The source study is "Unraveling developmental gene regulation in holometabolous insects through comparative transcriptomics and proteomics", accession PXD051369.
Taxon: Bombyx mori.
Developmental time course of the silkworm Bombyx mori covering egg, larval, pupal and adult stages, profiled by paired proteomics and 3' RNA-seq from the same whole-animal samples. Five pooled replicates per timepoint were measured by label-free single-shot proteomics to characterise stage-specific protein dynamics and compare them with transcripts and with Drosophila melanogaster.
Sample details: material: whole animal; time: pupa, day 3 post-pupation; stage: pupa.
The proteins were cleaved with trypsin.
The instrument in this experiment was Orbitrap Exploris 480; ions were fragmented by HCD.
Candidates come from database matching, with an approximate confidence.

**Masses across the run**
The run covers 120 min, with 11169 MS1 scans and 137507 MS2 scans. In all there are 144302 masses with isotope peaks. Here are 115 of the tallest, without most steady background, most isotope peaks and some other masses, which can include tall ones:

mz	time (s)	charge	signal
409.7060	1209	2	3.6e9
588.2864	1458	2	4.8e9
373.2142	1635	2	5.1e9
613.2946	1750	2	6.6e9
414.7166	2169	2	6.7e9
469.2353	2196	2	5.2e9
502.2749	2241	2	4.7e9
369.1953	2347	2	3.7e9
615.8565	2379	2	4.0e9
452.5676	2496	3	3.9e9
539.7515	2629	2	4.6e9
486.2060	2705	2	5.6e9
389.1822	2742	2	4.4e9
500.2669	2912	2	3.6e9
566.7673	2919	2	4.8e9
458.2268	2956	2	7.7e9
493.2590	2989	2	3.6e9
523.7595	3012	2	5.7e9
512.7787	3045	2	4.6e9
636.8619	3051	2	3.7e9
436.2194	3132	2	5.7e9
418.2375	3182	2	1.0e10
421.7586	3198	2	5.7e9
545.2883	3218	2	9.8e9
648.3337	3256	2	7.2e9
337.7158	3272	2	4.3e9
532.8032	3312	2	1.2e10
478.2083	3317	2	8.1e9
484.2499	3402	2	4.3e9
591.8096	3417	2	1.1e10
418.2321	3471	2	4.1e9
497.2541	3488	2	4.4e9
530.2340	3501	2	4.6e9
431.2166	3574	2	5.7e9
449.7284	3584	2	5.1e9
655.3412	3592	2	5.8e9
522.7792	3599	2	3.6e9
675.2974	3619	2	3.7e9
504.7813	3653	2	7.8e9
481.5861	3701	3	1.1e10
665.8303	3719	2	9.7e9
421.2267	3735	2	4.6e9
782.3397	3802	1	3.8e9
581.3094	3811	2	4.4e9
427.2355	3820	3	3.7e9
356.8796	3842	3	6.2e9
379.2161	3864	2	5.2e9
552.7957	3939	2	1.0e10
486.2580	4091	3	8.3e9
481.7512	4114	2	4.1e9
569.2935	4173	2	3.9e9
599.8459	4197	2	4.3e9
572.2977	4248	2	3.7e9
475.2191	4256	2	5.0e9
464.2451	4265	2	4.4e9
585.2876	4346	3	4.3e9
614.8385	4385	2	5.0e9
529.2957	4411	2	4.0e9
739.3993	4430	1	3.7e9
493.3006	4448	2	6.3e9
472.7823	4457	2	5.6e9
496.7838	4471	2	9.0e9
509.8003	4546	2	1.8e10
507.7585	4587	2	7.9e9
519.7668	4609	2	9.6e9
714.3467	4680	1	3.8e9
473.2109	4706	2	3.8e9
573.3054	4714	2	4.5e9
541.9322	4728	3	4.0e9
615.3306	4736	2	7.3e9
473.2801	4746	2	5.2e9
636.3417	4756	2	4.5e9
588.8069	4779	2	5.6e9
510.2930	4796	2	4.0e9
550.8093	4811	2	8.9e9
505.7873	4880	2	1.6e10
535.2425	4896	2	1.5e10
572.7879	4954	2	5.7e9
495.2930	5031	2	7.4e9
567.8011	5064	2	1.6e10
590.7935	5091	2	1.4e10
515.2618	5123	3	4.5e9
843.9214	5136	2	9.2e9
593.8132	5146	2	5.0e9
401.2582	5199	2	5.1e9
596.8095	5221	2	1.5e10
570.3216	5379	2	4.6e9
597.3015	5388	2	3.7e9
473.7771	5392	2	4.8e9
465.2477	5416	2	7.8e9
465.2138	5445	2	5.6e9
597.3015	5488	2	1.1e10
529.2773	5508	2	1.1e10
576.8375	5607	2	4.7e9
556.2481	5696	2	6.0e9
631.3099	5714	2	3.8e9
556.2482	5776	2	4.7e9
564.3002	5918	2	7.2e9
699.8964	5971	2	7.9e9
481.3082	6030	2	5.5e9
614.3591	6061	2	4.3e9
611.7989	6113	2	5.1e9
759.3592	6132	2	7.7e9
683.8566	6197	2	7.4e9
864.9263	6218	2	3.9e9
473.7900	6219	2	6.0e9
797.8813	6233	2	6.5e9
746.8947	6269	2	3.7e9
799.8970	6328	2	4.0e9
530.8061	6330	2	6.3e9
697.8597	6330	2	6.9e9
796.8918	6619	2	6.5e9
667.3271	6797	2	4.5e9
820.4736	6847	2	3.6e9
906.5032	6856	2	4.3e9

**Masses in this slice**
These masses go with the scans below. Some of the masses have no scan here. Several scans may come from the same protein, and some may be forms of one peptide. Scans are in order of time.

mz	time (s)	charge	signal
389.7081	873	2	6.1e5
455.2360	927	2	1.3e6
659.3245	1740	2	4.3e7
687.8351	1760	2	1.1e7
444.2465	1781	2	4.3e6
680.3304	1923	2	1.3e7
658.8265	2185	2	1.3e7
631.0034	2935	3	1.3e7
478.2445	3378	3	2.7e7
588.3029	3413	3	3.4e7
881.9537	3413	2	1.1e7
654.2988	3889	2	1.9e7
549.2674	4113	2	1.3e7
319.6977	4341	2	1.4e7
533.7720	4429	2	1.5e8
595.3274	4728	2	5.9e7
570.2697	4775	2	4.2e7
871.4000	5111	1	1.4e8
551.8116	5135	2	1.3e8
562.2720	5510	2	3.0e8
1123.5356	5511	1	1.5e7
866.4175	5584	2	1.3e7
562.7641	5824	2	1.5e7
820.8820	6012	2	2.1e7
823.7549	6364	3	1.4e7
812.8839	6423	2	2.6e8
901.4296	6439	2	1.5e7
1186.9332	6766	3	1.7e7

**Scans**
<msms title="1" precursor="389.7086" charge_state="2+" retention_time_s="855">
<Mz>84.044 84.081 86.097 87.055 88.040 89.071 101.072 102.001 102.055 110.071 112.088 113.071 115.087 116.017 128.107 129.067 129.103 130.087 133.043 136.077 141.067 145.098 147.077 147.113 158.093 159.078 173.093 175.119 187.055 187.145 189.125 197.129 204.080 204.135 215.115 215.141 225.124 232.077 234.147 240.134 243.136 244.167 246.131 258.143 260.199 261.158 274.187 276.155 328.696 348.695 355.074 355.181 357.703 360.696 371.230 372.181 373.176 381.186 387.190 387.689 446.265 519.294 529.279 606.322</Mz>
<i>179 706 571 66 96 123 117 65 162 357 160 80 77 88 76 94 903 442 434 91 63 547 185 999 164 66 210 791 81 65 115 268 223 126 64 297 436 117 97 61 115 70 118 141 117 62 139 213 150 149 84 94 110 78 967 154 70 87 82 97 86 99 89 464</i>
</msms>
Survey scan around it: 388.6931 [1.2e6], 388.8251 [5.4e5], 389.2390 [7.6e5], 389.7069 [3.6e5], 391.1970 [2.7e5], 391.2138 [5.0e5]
Annotation:
  175.119 y1
  274.187 y2
  519.294 y5
  606.322 y6
  173.093 b2
  158.093 y1-NH3
  145.098 a2
  112.088 imm(R-NH3)
Proposed peptide: TASGSTVR (confidence 60%)
Protein: Protein transport protein Sec61 subunit beta (733070, Q2F5L5), if the peptide is right

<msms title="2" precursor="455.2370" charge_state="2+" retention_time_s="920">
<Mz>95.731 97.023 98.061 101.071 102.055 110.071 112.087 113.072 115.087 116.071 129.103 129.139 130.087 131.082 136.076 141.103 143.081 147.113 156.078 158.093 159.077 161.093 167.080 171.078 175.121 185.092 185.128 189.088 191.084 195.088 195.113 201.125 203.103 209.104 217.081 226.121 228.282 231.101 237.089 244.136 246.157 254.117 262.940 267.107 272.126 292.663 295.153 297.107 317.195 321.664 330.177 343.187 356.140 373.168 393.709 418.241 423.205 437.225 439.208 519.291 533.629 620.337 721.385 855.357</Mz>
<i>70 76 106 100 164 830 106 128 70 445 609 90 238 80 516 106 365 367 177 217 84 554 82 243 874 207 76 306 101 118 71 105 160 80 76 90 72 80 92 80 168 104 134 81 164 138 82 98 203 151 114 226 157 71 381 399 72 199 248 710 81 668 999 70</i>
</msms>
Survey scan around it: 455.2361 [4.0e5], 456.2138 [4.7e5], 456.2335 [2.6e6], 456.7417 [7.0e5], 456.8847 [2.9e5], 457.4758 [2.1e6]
Annotation:
  175.121 y1
  246.157 y2
  317.195 y3
  418.241 y4
  519.291 y5
  620.337 y6
  721.385 y7
  189.088 b2
  158.093 y1-NH3
  171.078 b2-H2O
  272.126 b3-H2O
  373.168 b4-H2O
  161.093 a2
  112.087 imm(R-NH3)
Proposed peptide: STTTTTAAR (confidence 99%)
Protein: Protein transport protein Sec61 subunit beta (733070, Q2F5L5)

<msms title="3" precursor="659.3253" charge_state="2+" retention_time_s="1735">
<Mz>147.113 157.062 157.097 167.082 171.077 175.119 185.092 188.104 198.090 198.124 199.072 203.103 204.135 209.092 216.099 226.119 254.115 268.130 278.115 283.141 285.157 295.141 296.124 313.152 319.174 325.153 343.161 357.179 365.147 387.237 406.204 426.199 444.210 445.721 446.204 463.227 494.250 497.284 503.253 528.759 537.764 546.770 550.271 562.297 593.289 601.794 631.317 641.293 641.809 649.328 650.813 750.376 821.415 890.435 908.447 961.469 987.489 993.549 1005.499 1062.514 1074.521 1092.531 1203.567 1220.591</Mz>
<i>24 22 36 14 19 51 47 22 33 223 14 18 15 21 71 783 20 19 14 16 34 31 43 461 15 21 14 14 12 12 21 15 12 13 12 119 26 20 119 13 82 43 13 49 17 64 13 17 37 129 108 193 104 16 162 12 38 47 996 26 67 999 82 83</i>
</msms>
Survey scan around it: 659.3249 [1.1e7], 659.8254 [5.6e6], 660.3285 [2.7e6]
Annotation:
  175.119 y1
  319.174 y3
  406.204 y4
  463.227 y5
  562.297 y6
  649.328 y7
  750.376 y8
  821.415 y9
  908.447 y10
  1005.499 y11
  503.253 y11 2+
  1092.531 y12
  546.770 y12 2+
  1220.591 y13
  226.119 b2
  313.152 b3
  446.204 y5-NH3
  631.317 y7-H2O
  890.435 y10-H2O
  445.721 y10-H2O 2+
  987.489 y11-H2O
  494.250 y11-H2O 2+
  1074.521 y12-H2O
  537.764 y12-H2O 2+
  1203.567 y13-NH3
  601.794 y13-H2O 2+
  209.092 b2-NH3
  295.141 b3-H2O
  296.124 b3-NH3
  198.124 a2
  285.157 a3
  650.813 parent-NH3 2+
  157.097 internal-VG
  167.082 internal-SP-H2O
  185.092 internal-SP
  188.104 internal-QS-CO
  198.090 internal-QS-H2O
  216.099 internal-QS
  343.161 internal-SPSA
  357.179 internal-PSAT
  444.210 internal-PSATS
Proposed peptide: PQSPSATSVGSGSR (confidence 99%)
Protein: Protein transport protein Sec61 subunit beta (733070, Q2F5L5)

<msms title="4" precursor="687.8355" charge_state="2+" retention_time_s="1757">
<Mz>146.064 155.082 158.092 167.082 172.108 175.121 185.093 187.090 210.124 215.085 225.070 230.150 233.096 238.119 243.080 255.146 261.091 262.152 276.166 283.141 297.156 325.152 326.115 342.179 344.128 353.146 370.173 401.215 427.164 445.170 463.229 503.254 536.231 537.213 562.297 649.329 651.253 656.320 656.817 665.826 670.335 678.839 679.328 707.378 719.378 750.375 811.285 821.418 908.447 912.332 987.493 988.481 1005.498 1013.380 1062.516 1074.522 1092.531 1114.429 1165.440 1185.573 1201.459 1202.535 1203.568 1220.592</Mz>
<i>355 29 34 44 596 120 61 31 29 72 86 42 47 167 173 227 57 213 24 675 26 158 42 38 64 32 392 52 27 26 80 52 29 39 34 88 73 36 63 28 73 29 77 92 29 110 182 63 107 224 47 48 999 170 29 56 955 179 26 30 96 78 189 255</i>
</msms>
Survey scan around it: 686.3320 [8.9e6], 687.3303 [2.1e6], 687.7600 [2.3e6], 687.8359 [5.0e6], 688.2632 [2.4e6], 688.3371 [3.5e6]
Compared with scan 3, the neutral mass is about 57.02 Da heavier. Shared peaks include scan 3's y7, y8, y9, y10, y11, y11 2+, y12 and y13. Moved by the same mass: scan 3's b2 to 283.141, b3 to 370.173.
Annotation:
  175.121 y1
  262.152 y2
  463.229 y5
  562.297 y6
  649.329 y7
  750.375 y8
  821.418 y9
  908.447 y10
  1005.498 y11
  503.254 y11 2+
  1092.531 y12
  1220.592 y13
  155.082 b1
  283.141 b2
  370.173 b3
  158.092 y1-NH3
  987.493 y11-H2O
  988.481 y11-NH3
  1074.522 y12-H2O
  1203.568 y13-NH3
  353.146 b3-NH3
  255.146 a2
  342.179 a3
  678.839 parent-H2O 2+
  679.328 parent-NH3 2+
  167.082 internal-SP-H2O
  185.093 internal-SP
Proposed peptide: [+57.0215]-PQSPSATSVGSGSR (confidence 85%)
Protein: Protein transport protein Sec61 subunit beta (733070, Q2F5L5)

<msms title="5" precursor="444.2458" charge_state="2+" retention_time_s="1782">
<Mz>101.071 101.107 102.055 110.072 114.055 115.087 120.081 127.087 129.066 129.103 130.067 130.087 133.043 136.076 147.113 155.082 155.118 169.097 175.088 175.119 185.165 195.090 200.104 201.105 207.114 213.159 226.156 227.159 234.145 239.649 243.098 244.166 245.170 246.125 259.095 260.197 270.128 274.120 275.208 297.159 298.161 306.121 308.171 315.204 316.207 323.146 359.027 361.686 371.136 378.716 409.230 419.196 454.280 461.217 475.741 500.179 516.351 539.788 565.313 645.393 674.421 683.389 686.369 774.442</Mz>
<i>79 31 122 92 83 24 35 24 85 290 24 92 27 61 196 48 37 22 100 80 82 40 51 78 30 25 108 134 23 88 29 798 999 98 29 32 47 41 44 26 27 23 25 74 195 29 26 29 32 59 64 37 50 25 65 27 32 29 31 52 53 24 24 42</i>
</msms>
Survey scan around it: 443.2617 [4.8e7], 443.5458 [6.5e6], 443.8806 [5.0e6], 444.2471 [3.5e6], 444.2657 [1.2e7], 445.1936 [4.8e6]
Annotation:
  147.113 y1
  275.208 y2
  516.351 y4
  645.393 y5
  774.442 y6
  114.055 b1
  243.098 b2
  129.103 y1-H2O
  130.087 y1-NH3
  378.716 y6-H2O 2+
  101.071 imm(Q)
  101.107 imm(K)
  102.055 imm(E)
Proposed peptide: [+42.0106]-AEEIQKK (confidence 90%)
Protein: Probable prefoldin subunit 6 (692882, Q2F5Z8)

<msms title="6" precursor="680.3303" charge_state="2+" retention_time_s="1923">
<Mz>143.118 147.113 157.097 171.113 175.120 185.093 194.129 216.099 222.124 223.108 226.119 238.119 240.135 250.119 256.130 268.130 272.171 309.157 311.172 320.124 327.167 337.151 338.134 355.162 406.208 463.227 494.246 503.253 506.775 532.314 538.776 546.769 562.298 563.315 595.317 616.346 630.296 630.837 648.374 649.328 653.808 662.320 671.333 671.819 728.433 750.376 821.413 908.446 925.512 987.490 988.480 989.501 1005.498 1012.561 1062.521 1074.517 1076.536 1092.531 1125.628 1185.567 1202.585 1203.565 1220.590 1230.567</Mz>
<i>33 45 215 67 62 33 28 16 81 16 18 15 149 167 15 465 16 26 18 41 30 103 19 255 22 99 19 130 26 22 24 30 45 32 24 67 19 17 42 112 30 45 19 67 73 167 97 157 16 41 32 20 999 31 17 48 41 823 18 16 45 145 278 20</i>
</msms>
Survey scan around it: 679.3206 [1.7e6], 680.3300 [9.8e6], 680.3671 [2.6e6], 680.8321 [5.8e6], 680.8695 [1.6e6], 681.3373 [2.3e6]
Against scan 4, this peptide measures about 15.01 Da lighter. Shared peaks include scan 4's y7, y8, y9, y10, y11, y11 2+, y12 and y13. Moved by the same mass: that scan's b2 to 268.130, b3 to 355.162.
Annotation:
  175.120 y1
  406.208 y4
  463.227 y5
  562.298 y6
  649.328 y7
  750.376 y8
  821.413 y9
  908.446 y10
  1005.498 y11
  503.253 y11 2+
  1092.531 y12
  546.769 y12 2+
  1220.590 y13
  268.130 b2
  355.162 b3
  987.490 y11-H2O
  988.480 y11-NH3
  494.246 y11-H2O 2+
  1074.517 y12-H2O
  1202.585 y13-H2O
  1203.565 y13-NH3
  250.119 b2-H2O
  337.151 b3-H2O
  338.134 b3-NH3
  240.135 a2
  327.167 a3
  671.819 parent-NH3 2+
  157.097 internal-VG
  185.093 internal-SP
  216.099 internal-QS
  238.119 internal-PSA-H2O
  256.130 internal-PSA
Proposed peptide: [+42.0106]-PQSPSATSVGSGSR (confidence 99%)
Protein: Protein transport protein Sec61 subunit beta (733070, Q2F5L5)

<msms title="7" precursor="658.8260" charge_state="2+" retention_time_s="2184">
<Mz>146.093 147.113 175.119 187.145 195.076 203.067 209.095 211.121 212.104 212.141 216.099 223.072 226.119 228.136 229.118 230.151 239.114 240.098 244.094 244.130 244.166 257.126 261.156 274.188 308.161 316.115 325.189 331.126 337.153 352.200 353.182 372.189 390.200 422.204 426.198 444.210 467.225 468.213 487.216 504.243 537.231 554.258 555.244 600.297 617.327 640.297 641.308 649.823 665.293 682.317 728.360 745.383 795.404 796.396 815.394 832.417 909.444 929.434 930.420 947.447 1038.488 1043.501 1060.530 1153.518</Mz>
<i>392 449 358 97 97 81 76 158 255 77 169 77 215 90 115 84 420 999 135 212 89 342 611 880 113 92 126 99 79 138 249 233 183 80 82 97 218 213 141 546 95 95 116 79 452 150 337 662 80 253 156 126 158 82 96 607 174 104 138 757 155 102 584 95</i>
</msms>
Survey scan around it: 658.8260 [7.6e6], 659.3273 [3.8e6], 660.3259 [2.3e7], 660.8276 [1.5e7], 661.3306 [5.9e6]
Annotation:
  147.113 y1
  261.156 y2
  390.200 y3
  504.243 y4
  617.327 y5
  745.383 y6
  832.417 y7
  947.447 y8
  1060.530 y9
  257.126 b2
  244.130 y2-NH3
  372.189 y3-H2O
  487.216 y4-NH3
  600.297 y5-NH3
  728.360 y6-NH3
  815.394 y7-NH3
  929.434 y8-H2O
  930.420 y8-NH3
  1043.501 y9-NH3
  239.114 b2-H2O
  240.098 b2-NH3
  352.200 b3-H2O
  353.182 b3-NH3
  467.225 b4-H2O
  468.213 b4-NH3
  554.258 b5-H2O
  555.244 b5-NH3
  682.317 b6-H2O
  795.404 b7-H2O
  909.444 b8-H2O
  1038.488 b9-H2O
  1153.518 b10-NH3
  649.823 parent-H2O 2+
  203.067 internal-DS
  216.099 internal-SQ
  228.136 internal-LN
  229.118 internal-LD
  244.094 internal-NE
  331.126 internal-DSQ
  444.210 internal-QLDS
Proposed peptide: QQLDSQLNENK (confidence 99%)
Protein: Probable prefoldin subunit 6 (692882, Q2F5Z8)

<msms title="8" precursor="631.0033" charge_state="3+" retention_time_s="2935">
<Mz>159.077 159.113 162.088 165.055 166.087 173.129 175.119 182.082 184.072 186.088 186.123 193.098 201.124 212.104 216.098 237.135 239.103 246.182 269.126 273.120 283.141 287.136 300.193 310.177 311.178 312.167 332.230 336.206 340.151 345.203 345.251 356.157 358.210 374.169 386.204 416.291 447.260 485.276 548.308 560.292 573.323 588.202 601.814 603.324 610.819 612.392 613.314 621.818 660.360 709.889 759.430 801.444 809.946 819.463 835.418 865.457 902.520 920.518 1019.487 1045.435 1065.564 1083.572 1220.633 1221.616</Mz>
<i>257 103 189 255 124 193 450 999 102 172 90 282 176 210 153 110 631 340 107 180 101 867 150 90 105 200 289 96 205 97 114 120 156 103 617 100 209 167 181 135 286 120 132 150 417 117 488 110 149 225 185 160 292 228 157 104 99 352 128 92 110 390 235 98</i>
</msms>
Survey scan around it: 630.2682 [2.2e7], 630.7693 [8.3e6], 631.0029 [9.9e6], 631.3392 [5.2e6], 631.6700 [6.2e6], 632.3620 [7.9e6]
Annotation:
  332.230 y3
  447.260 y4
  548.308 y5
  819.463 y8
  920.518 y9
  1083.572 y10
  1220.633 y11
  610.819 y11 2+
  660.360 y12 2+
  709.889 y13 2+
  759.430 y14 2+
  809.946 y15 2+
  273.120 b3
  374.169 b4
  801.444 y8-H2O
  1065.564 y10-H2O
  601.814 y11-H2O 2+
  865.457 y16-NH3 2+
  356.157 b4-H2O
  269.126 internal-GQT-H2O
  287.136 internal-GQT
  300.193 internal-TVV
  336.206 internal-VVH
  386.204 internal-GQTV
Proposed peptide: SGQTVVVHYTGTLTN[+0.9840]GKK (confidence 95%)
Protein: peptidylprolyl isomerase (732917, Q1HQ55)

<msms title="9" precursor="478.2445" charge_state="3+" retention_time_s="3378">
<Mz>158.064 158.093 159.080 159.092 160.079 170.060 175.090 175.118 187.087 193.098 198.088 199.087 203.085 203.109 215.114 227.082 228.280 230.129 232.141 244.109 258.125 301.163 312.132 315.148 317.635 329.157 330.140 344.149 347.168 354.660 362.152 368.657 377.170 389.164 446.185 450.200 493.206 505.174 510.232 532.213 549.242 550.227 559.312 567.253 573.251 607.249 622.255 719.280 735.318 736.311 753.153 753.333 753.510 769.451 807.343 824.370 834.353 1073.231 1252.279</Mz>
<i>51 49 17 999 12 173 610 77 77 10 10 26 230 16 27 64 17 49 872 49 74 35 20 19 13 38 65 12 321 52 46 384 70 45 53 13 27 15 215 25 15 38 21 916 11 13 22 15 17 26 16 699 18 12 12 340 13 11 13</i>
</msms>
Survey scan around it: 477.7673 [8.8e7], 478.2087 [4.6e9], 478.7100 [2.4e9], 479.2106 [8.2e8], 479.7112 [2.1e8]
Annotation: nothing assigned
Proposed peptide: no confident match

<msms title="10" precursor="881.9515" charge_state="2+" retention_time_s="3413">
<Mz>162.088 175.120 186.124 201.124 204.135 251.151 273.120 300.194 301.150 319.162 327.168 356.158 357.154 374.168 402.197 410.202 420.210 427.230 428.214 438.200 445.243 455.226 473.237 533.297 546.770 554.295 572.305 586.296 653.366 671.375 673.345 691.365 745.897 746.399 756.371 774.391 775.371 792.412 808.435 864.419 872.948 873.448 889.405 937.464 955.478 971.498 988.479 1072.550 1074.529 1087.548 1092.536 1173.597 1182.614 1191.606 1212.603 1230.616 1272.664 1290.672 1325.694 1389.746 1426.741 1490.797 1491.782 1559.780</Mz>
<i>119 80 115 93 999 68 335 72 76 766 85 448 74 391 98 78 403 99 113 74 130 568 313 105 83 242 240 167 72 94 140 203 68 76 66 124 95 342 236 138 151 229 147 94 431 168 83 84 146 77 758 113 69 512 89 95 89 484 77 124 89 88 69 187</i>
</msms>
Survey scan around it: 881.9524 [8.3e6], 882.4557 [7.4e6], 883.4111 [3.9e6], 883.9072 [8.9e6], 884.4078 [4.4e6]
Against scan 8, the neutral mass is about 128.10 Da lighter. Shared peaks include scan 8's b3 and b4. Shifted by that mass: that scan's y3 to 204.135 (y2 here), y4 to 319.162 (y3 here), y5 to 420.210 (y4 here), y8 to 691.365 (y7 here), y9 to 792.412 (y8 here).
Annotation:
  204.135 y2
  319.162 y3
  420.210 y4
  533.297 y5
  691.365 y7
  792.412 y8
  955.478 y9
  1092.536 y10
  546.770 y10 2+
  1191.606 y11
  1290.672 y12
  1389.746 y13
  1490.797 y14
  745.897 y14 2+
  273.120 b3
  374.168 b4
  473.237 b5
  572.305 b6
  671.375 b7
  808.435 b8
  971.498 b9
  1072.550 b10
  1230.616 b12
  1559.780 b15
  186.124 y2-H2O
  301.150 y3-H2O
  402.197 y4-H2O
  937.464 y9-H2O
  1074.529 y10-H2O
  1173.597 y11-H2O
  1272.664 y12-H2O
  356.158 b4-H2O
  455.226 b5-H2O
  554.295 b6-H2O
  653.366 b7-H2O
  1212.603 b12-H2O
  1325.694 b13-H2O
  1426.741 b14-H2O
  445.243 a5
  872.948 parent-H2O 2+
  873.448 parent-NH3 2+
  201.124 internal-TV
  300.194 internal-TVV
  746.399 y14 2+ isotope
Proposed peptide: SGQTVVVHYTGTLTN[+0.9840]GK (confidence 99%)
Protein: peptidylprolyl isomerase (732917, Q1HQ55)

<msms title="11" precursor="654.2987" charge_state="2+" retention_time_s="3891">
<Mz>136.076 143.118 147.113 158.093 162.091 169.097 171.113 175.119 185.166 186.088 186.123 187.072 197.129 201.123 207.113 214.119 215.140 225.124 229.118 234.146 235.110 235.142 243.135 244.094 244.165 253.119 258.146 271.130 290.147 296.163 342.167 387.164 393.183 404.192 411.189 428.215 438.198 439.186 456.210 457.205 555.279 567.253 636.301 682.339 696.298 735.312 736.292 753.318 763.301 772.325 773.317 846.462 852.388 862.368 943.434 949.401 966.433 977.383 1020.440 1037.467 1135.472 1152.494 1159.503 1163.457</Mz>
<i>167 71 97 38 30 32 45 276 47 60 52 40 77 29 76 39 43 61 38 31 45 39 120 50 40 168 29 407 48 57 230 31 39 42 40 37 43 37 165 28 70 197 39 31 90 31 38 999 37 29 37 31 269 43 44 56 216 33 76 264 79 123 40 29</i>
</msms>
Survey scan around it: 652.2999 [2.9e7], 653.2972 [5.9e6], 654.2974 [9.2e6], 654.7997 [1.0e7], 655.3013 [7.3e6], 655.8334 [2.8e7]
Annotation: nothing assigned
Proposed peptide: unknown

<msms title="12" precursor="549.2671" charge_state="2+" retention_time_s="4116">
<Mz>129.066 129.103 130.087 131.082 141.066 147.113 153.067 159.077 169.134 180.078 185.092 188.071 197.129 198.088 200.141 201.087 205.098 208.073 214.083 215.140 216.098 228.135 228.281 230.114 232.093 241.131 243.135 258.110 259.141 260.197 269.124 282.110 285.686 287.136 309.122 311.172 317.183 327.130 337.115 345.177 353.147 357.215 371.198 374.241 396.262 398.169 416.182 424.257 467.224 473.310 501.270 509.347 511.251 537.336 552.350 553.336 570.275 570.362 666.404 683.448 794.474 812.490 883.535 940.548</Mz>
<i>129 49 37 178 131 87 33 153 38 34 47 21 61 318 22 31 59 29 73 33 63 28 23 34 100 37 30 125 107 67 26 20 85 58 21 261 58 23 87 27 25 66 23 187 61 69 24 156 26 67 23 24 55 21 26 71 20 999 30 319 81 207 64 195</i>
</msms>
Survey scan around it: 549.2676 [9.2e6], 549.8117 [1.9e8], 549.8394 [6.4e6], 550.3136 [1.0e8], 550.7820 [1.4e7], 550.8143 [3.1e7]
Annotation: nothing assigned
Proposed peptide: unidentified
Part of the spectrum fits: GTGAELPVNLK, charge 2, m/z 549.81; its peaks: y1 147.113, b2 159.077, b3 216.098, y2 260.197, b4 287.136, y3 374.241, y4 473.310, y5 570.362, y6 683.448, y7 812.490, y9 940.548

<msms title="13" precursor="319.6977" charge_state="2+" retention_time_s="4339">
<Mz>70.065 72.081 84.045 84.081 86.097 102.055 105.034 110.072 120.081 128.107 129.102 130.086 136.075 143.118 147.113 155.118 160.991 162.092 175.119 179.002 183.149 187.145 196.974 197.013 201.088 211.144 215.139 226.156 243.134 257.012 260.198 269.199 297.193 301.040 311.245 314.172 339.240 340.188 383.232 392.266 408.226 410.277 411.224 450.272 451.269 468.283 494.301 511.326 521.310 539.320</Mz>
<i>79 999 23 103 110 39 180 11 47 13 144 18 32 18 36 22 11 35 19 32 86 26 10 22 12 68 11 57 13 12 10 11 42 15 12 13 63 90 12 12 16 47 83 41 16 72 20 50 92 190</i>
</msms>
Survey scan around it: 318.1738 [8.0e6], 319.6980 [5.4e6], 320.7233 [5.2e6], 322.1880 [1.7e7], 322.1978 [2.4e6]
Annotation: nothing assigned
Proposed peptide: no peptide assigned

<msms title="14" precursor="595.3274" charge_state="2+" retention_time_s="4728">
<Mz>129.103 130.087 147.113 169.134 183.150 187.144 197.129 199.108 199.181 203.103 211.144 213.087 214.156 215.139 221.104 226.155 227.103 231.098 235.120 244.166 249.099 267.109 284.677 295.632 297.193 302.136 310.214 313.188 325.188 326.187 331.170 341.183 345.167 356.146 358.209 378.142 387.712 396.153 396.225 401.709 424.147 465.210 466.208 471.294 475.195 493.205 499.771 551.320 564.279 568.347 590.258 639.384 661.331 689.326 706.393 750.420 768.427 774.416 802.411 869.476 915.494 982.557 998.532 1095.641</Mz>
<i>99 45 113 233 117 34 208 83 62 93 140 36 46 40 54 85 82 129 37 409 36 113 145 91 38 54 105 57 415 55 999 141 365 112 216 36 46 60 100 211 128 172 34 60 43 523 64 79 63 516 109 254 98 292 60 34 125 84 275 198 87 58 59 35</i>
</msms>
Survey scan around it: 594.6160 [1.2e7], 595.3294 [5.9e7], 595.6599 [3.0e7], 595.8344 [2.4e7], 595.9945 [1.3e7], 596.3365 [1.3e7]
Annotation: nothing assigned
Proposed peptide: unidentified

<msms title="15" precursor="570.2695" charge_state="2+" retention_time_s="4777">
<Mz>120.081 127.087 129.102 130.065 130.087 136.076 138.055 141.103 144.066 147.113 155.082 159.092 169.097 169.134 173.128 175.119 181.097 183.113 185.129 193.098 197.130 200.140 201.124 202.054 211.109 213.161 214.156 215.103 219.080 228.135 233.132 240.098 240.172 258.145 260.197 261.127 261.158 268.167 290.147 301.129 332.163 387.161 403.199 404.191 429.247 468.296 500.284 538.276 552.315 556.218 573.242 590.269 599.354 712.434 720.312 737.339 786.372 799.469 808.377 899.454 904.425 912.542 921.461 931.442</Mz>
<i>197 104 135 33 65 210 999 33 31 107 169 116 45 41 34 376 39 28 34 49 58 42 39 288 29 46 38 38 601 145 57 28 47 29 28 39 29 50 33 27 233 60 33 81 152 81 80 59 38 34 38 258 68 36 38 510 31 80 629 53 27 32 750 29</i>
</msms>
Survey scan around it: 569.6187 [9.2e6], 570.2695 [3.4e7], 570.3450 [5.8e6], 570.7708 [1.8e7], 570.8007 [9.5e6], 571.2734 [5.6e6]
Annotation:
  175.119 y1
  290.147 y2
  404.191 y3
  590.269 y4
  737.339 y5
  808.377 y6
  921.461 y7
  219.080 b2
  332.163 b3
  403.199 b4
  387.161 y3-NH3
  573.242 y4-NH3
  720.312 y5-NH3
  155.082 b2-CH4SO
  268.167 b3-CH4SO
  185.129 internal-LA
  233.132 internal-M[+15.9949]L-CO
  261.127 internal-M[+15.9949]L
  301.129 internal-WN
  120.081 imm(F)
  159.092 imm(W)
Proposed peptide: AM[+15.9949]LAFWNDR (confidence 99%)
Protein: Beta-1,3-glucan recognition protein 3 (bGRP3, B5BSX8)
Likely co-fragmented peptide: INLSLVAPAGGK, charge 2, m/z 570.35; its peaks: y1 147.113, b2 228.135, y3 261.158, y5 429.247, y6 500.284, y7 599.354, y8 712.434, y9 799.469

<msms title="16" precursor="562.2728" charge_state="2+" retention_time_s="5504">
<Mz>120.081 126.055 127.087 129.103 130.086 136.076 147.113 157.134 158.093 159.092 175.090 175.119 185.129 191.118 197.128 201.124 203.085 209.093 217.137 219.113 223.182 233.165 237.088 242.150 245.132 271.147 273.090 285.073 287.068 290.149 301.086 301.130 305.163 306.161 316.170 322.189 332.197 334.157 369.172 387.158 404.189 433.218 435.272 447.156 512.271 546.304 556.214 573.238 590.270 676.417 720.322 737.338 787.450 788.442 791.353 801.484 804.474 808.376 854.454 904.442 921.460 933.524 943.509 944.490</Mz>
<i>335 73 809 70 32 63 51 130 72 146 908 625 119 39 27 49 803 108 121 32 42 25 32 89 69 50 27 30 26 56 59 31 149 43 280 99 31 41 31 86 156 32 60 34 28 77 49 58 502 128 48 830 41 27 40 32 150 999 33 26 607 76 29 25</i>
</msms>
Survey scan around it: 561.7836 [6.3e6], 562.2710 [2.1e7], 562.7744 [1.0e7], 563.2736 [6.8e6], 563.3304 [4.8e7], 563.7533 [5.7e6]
Compared with scan 15, this peptide measures about 15.99 Da lighter. The peaks in common include scan 15's y1, y2, y3, y4, y5, y6 and y7. Shifted by that mass: that scan's b2 to 203.085, b3 to 316.170.
Annotation:
  175.119 y1
  290.149 y2
  404.189 y3
  590.270 y4
  737.338 y5
  369.172 y5 2+
  808.376 y6
  921.460 y7
  203.085 b2
  316.170 b3
  158.093 y1-NH3
  573.238 y4-NH3
  791.353 y6-NH3
  904.442 y7-NH3
  175.090 a2
  157.134 internal-LA-CO
  185.129 internal-LA
  191.118 internal-AF-CO
  217.137 internal-ML-CO
  219.113 internal-AF
  245.132 internal-ML
  301.130 internal-WN
  306.161 internal-FW-CO
  332.197 internal-LAF
  334.157 internal-FW
  120.081 imm(F)
  159.092 imm(W)
Proposed peptide: AMLAFWNDR (confidence 99%)
Protein: Beta-1,3-glucan recognition protein 3 (bGRP3, B5BSX8)

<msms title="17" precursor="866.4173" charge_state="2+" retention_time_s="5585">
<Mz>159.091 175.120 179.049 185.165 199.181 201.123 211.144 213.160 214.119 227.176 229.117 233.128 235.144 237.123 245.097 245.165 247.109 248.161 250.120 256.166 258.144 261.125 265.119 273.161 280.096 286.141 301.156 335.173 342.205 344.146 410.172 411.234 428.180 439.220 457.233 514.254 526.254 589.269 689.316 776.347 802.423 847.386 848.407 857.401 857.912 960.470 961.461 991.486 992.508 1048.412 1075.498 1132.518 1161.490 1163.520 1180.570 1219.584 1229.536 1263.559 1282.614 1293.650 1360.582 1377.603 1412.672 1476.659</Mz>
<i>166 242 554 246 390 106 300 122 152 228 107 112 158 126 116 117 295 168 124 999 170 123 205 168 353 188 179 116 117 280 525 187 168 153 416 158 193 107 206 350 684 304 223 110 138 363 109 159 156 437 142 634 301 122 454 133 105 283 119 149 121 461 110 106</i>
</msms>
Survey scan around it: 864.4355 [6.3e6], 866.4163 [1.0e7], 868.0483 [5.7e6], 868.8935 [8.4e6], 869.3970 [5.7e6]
Annotation:
  248.161 y2
  526.254 y4
  689.316 y5
  776.347 y6
  847.386 y7
  960.470 y8
  1075.498 y9
  1132.518 y10
  1263.559 y11
  1377.603 y12
  1476.659 y13
  256.166 b3
  1360.582 y12-NH3
  857.912 parent-NH3 2+
  286.141 internal-GDL
Proposed peptide: AALVNMGDLASYDYTK (confidence 99%)
Protein: Mitochondrial uncoupling protein 4 (A0A8R2M2A3)

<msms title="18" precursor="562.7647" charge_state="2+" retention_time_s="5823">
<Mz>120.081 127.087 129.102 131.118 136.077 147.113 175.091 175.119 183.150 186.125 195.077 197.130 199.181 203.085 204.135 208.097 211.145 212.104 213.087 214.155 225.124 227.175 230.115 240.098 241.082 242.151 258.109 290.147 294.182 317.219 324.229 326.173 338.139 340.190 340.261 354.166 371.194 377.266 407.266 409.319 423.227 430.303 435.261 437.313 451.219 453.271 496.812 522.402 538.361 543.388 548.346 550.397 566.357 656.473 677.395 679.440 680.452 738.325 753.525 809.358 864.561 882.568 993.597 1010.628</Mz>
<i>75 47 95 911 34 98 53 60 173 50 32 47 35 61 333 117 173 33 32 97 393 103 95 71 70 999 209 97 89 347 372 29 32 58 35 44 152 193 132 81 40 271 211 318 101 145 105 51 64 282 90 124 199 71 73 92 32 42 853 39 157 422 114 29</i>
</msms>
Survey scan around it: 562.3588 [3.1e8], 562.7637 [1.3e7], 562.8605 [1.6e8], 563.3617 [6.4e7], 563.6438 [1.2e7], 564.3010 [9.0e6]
Annotation:
  175.119 y1
  290.147 y2
  738.325 y5
  809.358 y6
  203.085 b2
  175.091 a2
  120.081 imm(F)
Proposed peptide: AMLAFWN[+0.9840]DR (confidence 45%)
Protein: Beta-1,3-glucan recognition protein 3 (bGRP3, B5BSX8), if the peptide is right

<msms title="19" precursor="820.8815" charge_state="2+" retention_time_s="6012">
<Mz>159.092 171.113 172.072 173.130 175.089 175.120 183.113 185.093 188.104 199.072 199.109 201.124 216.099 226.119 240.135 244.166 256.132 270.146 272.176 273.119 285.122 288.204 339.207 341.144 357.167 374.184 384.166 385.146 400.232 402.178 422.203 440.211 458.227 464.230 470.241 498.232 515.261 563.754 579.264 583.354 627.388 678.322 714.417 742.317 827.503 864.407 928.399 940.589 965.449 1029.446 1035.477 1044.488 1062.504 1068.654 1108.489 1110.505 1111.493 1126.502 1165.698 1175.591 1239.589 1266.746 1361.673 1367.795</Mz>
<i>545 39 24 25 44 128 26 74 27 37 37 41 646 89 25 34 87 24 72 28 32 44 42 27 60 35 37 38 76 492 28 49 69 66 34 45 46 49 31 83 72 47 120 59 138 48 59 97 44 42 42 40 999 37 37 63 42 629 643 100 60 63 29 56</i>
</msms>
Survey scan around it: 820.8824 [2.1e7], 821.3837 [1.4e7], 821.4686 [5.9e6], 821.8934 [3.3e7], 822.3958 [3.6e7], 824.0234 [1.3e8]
Annotation:
  175.120 y1
  464.230 y4
  742.317 y6
  928.399 y7
  1029.446 y8
  1126.502 y9
  563.754 y9 2+
  1239.589 y10
  216.099 b2
  402.178 b3
  515.261 b4
  1062.504 b8
  400.232 y4-CH4SO
  678.322 y6-CH4SO
  864.407 y7-CH4SO
  965.449 y8-CH4SO
  1108.489 y9-H2O
  1175.591 y10-CH4SO
  1361.673 y11-CH4SO
  199.072 b2-NH3
  384.166 b3-H2O
  498.232 b4-NH3
  1044.488 b8-H2O
  188.104 a2
  374.184 a3
  171.113 internal-PT-CO
  199.109 internal-PT
  159.092 imm(W)
Proposed peptide: TNWLPTWYDAAM[+15.9949]R (confidence 99%)
Protein: Beta-1,3-glucan recognition protein 3 (bGRP3, B5BSX8)
Likely co-fragmented peptide: SSVTTPQILSPIELR, charge 2, m/z 820.96; its peaks: y2 288.204, y5 627.388, y6 714.417, y7 827.503, y8 940.589, y10 1165.698, y11 1266.746, y12 1367.795

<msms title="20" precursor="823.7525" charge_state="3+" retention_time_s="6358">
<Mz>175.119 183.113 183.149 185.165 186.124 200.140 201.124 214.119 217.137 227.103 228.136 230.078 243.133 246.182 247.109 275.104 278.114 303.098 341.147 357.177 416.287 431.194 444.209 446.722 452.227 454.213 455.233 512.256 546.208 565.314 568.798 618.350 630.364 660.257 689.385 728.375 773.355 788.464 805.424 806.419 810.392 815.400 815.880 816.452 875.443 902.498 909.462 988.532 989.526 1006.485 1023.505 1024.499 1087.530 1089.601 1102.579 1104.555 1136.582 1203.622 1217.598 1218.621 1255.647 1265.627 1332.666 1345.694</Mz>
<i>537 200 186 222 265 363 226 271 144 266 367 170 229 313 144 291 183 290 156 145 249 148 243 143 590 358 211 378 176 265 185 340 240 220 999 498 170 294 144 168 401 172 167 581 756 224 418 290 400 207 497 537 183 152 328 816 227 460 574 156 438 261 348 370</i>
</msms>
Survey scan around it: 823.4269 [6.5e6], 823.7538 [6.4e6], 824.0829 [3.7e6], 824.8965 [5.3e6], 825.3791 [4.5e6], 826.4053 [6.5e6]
Annotation:
  246.182 y2
  416.287 y4
  618.350 y6
  689.385 y7
  902.498 y9
  989.526 y10
  1104.555 y11
  1203.622 y12
  1332.666 y13
  228.136 b2
  452.227 b4
  810.392 b7
  909.462 b8
  455.233 b8 2+
  1023.505 b9
  512.256 b9 2+
  1136.582 b10
  568.798 b10 2+
  1265.627 b11
  1087.530 y11-NH3
  446.722 b8-NH3 2+
  1006.485 b9-NH3
  200.140 a2
  186.124 internal-NV-CO
  214.119 internal-NV
  243.133 internal-IE
  357.177 internal-NIE
Proposed peptide: LNHSPFNVNIEVDSNVASDAVVK at M+1 (confidence 90%)
Protein: Sex-specific storage-protein 2 (SP2, P20613)

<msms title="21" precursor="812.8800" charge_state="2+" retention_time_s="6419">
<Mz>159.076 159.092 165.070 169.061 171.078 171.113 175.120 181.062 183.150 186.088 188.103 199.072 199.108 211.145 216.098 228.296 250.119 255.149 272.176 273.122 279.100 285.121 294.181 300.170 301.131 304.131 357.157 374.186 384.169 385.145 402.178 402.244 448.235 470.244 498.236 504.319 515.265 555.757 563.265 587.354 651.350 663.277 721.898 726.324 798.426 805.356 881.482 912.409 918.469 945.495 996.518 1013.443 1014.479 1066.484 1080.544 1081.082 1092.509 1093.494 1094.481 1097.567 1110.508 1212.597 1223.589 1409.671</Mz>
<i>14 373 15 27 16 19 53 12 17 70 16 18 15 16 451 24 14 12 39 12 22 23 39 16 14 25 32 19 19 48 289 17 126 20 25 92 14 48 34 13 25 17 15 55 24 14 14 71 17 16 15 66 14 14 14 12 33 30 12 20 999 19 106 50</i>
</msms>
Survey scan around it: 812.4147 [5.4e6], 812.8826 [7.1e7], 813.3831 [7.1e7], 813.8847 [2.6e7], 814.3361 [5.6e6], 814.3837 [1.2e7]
Compared with scan 19, the neutral mass is about 16.00 Da lighter. Shared peaks include scan 19's b2, b3, b4 and y1. Moved by the same mass, divided by the ion's charge: scan 19's y4 to 448.235, y6 to 726.324, y7 to 912.409, y9 to 1110.508, y9 2+ to 555.757.
Annotation:
  175.120 y1
  448.235 y4
  563.265 y5
  726.324 y6
  912.409 y7
  1110.508 y9
  555.757 y9 2+
  1223.589 y10
  1409.671 y11
  216.098 b2
  402.178 b3
  515.265 b4
  199.072 b2-NH3
  384.169 b3-H2O
  498.236 b4-NH3
  188.103 a2
  374.186 a3
  171.113 internal-PT-CO
  183.150 internal-LP-CO
  199.108 internal-PT
  211.145 internal-LP
  272.176 internal-WL-CO
  279.100 internal-YD
  300.170 internal-WL
  301.131 internal-NW
  663.277 internal-PTWYD
  159.092 imm(W)
Proposed peptide: TNWLPTWYDAAMR (confidence 99%)
Protein: Beta-1,3-glucan recognition protein 3 (bGRP3, B5BSX8)

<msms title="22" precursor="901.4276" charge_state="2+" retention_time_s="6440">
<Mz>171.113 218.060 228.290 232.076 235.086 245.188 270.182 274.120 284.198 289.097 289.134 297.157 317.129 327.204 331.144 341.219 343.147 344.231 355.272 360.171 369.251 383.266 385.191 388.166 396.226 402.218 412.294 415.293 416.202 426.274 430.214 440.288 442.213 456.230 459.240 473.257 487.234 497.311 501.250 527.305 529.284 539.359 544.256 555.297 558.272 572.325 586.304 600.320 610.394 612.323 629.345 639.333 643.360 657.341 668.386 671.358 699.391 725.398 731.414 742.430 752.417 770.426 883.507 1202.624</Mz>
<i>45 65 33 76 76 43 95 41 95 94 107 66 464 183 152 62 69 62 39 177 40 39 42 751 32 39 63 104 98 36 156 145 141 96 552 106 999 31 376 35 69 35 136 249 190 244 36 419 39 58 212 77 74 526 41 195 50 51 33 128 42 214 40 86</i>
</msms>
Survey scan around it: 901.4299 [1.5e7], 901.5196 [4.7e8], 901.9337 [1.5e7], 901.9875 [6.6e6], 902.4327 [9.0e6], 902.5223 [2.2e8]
Annotation: nothing assigned
Proposed peptide: unidentified

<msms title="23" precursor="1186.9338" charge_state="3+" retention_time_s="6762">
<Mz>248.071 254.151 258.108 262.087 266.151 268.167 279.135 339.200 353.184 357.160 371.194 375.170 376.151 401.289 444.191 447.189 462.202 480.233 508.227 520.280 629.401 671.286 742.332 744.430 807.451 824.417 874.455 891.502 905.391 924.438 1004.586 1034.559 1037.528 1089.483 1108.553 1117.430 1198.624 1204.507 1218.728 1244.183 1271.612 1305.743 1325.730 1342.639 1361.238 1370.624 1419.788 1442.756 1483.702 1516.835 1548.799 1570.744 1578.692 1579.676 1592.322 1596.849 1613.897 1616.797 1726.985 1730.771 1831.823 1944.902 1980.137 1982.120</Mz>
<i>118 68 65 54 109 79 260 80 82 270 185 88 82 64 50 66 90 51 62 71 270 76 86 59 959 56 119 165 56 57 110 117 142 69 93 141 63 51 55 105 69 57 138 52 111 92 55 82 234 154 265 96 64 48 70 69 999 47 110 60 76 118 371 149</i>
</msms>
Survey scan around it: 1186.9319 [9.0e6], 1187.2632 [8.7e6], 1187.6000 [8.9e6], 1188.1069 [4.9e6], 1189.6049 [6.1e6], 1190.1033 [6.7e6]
Annotation:
  401.289 y3
  629.401 y5
  744.430 y6
  891.502 y7
  1004.586 y8
  1218.728 y10
  1305.743 y11
  1419.788 y12
  1516.835 y13
  1613.897 y14
  807.451 y14 2+
  1726.985 y15
  1980.137 y18
  1244.183 y23 2+
  1325.730 y24 2+
  1361.238 y25 2+
  1442.756 y26 2+
  1548.799 y28 2+
  1592.322 y29 2+
  375.170 b3
  462.202 b4
  1578.692 b14
  1831.823 b17
  1944.902 b18
  874.455 y7-NH3
  1596.849 y14-NH3
  357.160 b3-H2O
  444.191 b4-H2O
  1570.744 b29-NH3 2+
  248.071 internal-C[+57.0215]S
  254.151 internal-PGV
  262.087 internal-TC[+57.0215]
  376.151 internal-PDY
  447.189 internal-PDYA
Proposed peptide: LTC[+57.0215]SPDYAYGQQGHPGVIPPNSTLIFDVELLR at M+1 (confidence 99%)
Protein: peptidylprolyl isomerase (732917, Q1HQ55)

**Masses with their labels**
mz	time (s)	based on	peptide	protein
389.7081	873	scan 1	TASGSTVR (uncertain)	Protein transport protein Sec61 subunit beta (Q2F5L5), if the peptide is right
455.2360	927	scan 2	STTTTTAAR	Protein transport protein Sec61 subunit beta (Q2F5L5)
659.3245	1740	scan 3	PQSPSATSVGSGSR	Protein transport protein Sec61 subunit beta (Q2F5L5)
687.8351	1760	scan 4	[+57.0215]-PQSPSATSVGSGSR	Protein transport protein Sec61 subunit beta (Q2F5L5)
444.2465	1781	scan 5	[+42.0106]-AEEIQKK	Probable prefoldin subunit 6 (Q2F5Z8)
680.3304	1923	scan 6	[+42.0106]-PQSPSATSVGSGSR	Protein transport protein Sec61 subunit beta (Q2F5L5)
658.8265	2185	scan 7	QQLDSQLNENK	Probable prefoldin subunit 6 (Q2F5Z8)
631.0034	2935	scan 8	SGQTVVVHYTGTLTN[+0.9840]GKK	peptidylprolyl isomerase (Q1HQ55)
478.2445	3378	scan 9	no label	-
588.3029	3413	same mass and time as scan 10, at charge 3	SGQTVVVHYTGTLTN[+0.9840]GK	peptidylprolyl isomerase (Q1HQ55)
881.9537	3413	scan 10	SGQTVVVHYTGTLTN[+0.9840]GK	peptidylprolyl isomerase (Q1HQ55)
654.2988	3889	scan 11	no label	-
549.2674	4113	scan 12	no label	-
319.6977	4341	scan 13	no label	-
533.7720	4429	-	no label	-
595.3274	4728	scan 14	no label	-
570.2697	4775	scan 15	AM[+15.9949]LAFWNDR	bGRP3
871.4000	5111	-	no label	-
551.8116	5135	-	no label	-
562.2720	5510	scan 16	AMLAFWNDR	bGRP3
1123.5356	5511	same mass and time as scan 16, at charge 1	AMLAFWNDR	bGRP3
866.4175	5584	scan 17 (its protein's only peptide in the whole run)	AALVNMGDLASYDYTK	Mitochondrial uncoupling protein 4 (A0A8R2M2A3) (rests on one peptide)
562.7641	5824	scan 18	AMLAFWN[+0.9840]DR (only a guess)	bGRP3, if the peptide is right
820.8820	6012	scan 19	TNWLPTWYDAAM[+15.9949]R	bGRP3
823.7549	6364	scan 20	LNHSPFNVNIEVDSNVASDAVVK at M+1	SP2
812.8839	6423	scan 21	TNWLPTWYDAAMR	bGRP3
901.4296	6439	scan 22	no label	-
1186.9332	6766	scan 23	LTC[+57.0215]SPDYAYGQQGHPGVIPPNSTLIFDVELLR at M+1	peptidylprolyl isomerase (Q1HQ55)

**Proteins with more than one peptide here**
- Scans 2, 3, 4 and 6: 2 peptides of Protein transport protein Sec61 subunit beta (733070, Q2F5L5). These scans cover residues 2-15 and 37-45 of its 97 residues. Scan 1 may belong here too.
- Scans 5 and 7: 2 peptides of Probable prefoldin subunit 6 (692882, Q2F5Z8). These scans cover residues 2-8 and 31-41 of its 122 residues.
- Scans 8, 10 and 23: 3 peptides of peptidylprolyl isomerase (732917, Q1HQ55). These scans cover residues 19-36 and 75-106 of its 108 residues.
- Scans 15, 16, 19 and 21: 2 peptides of Beta-1,3-glucan recognition protein 3 (bGRP3, B5BSX8). These scans cover residues 459-480 of its 489 residues. Scan 18 may belong here too.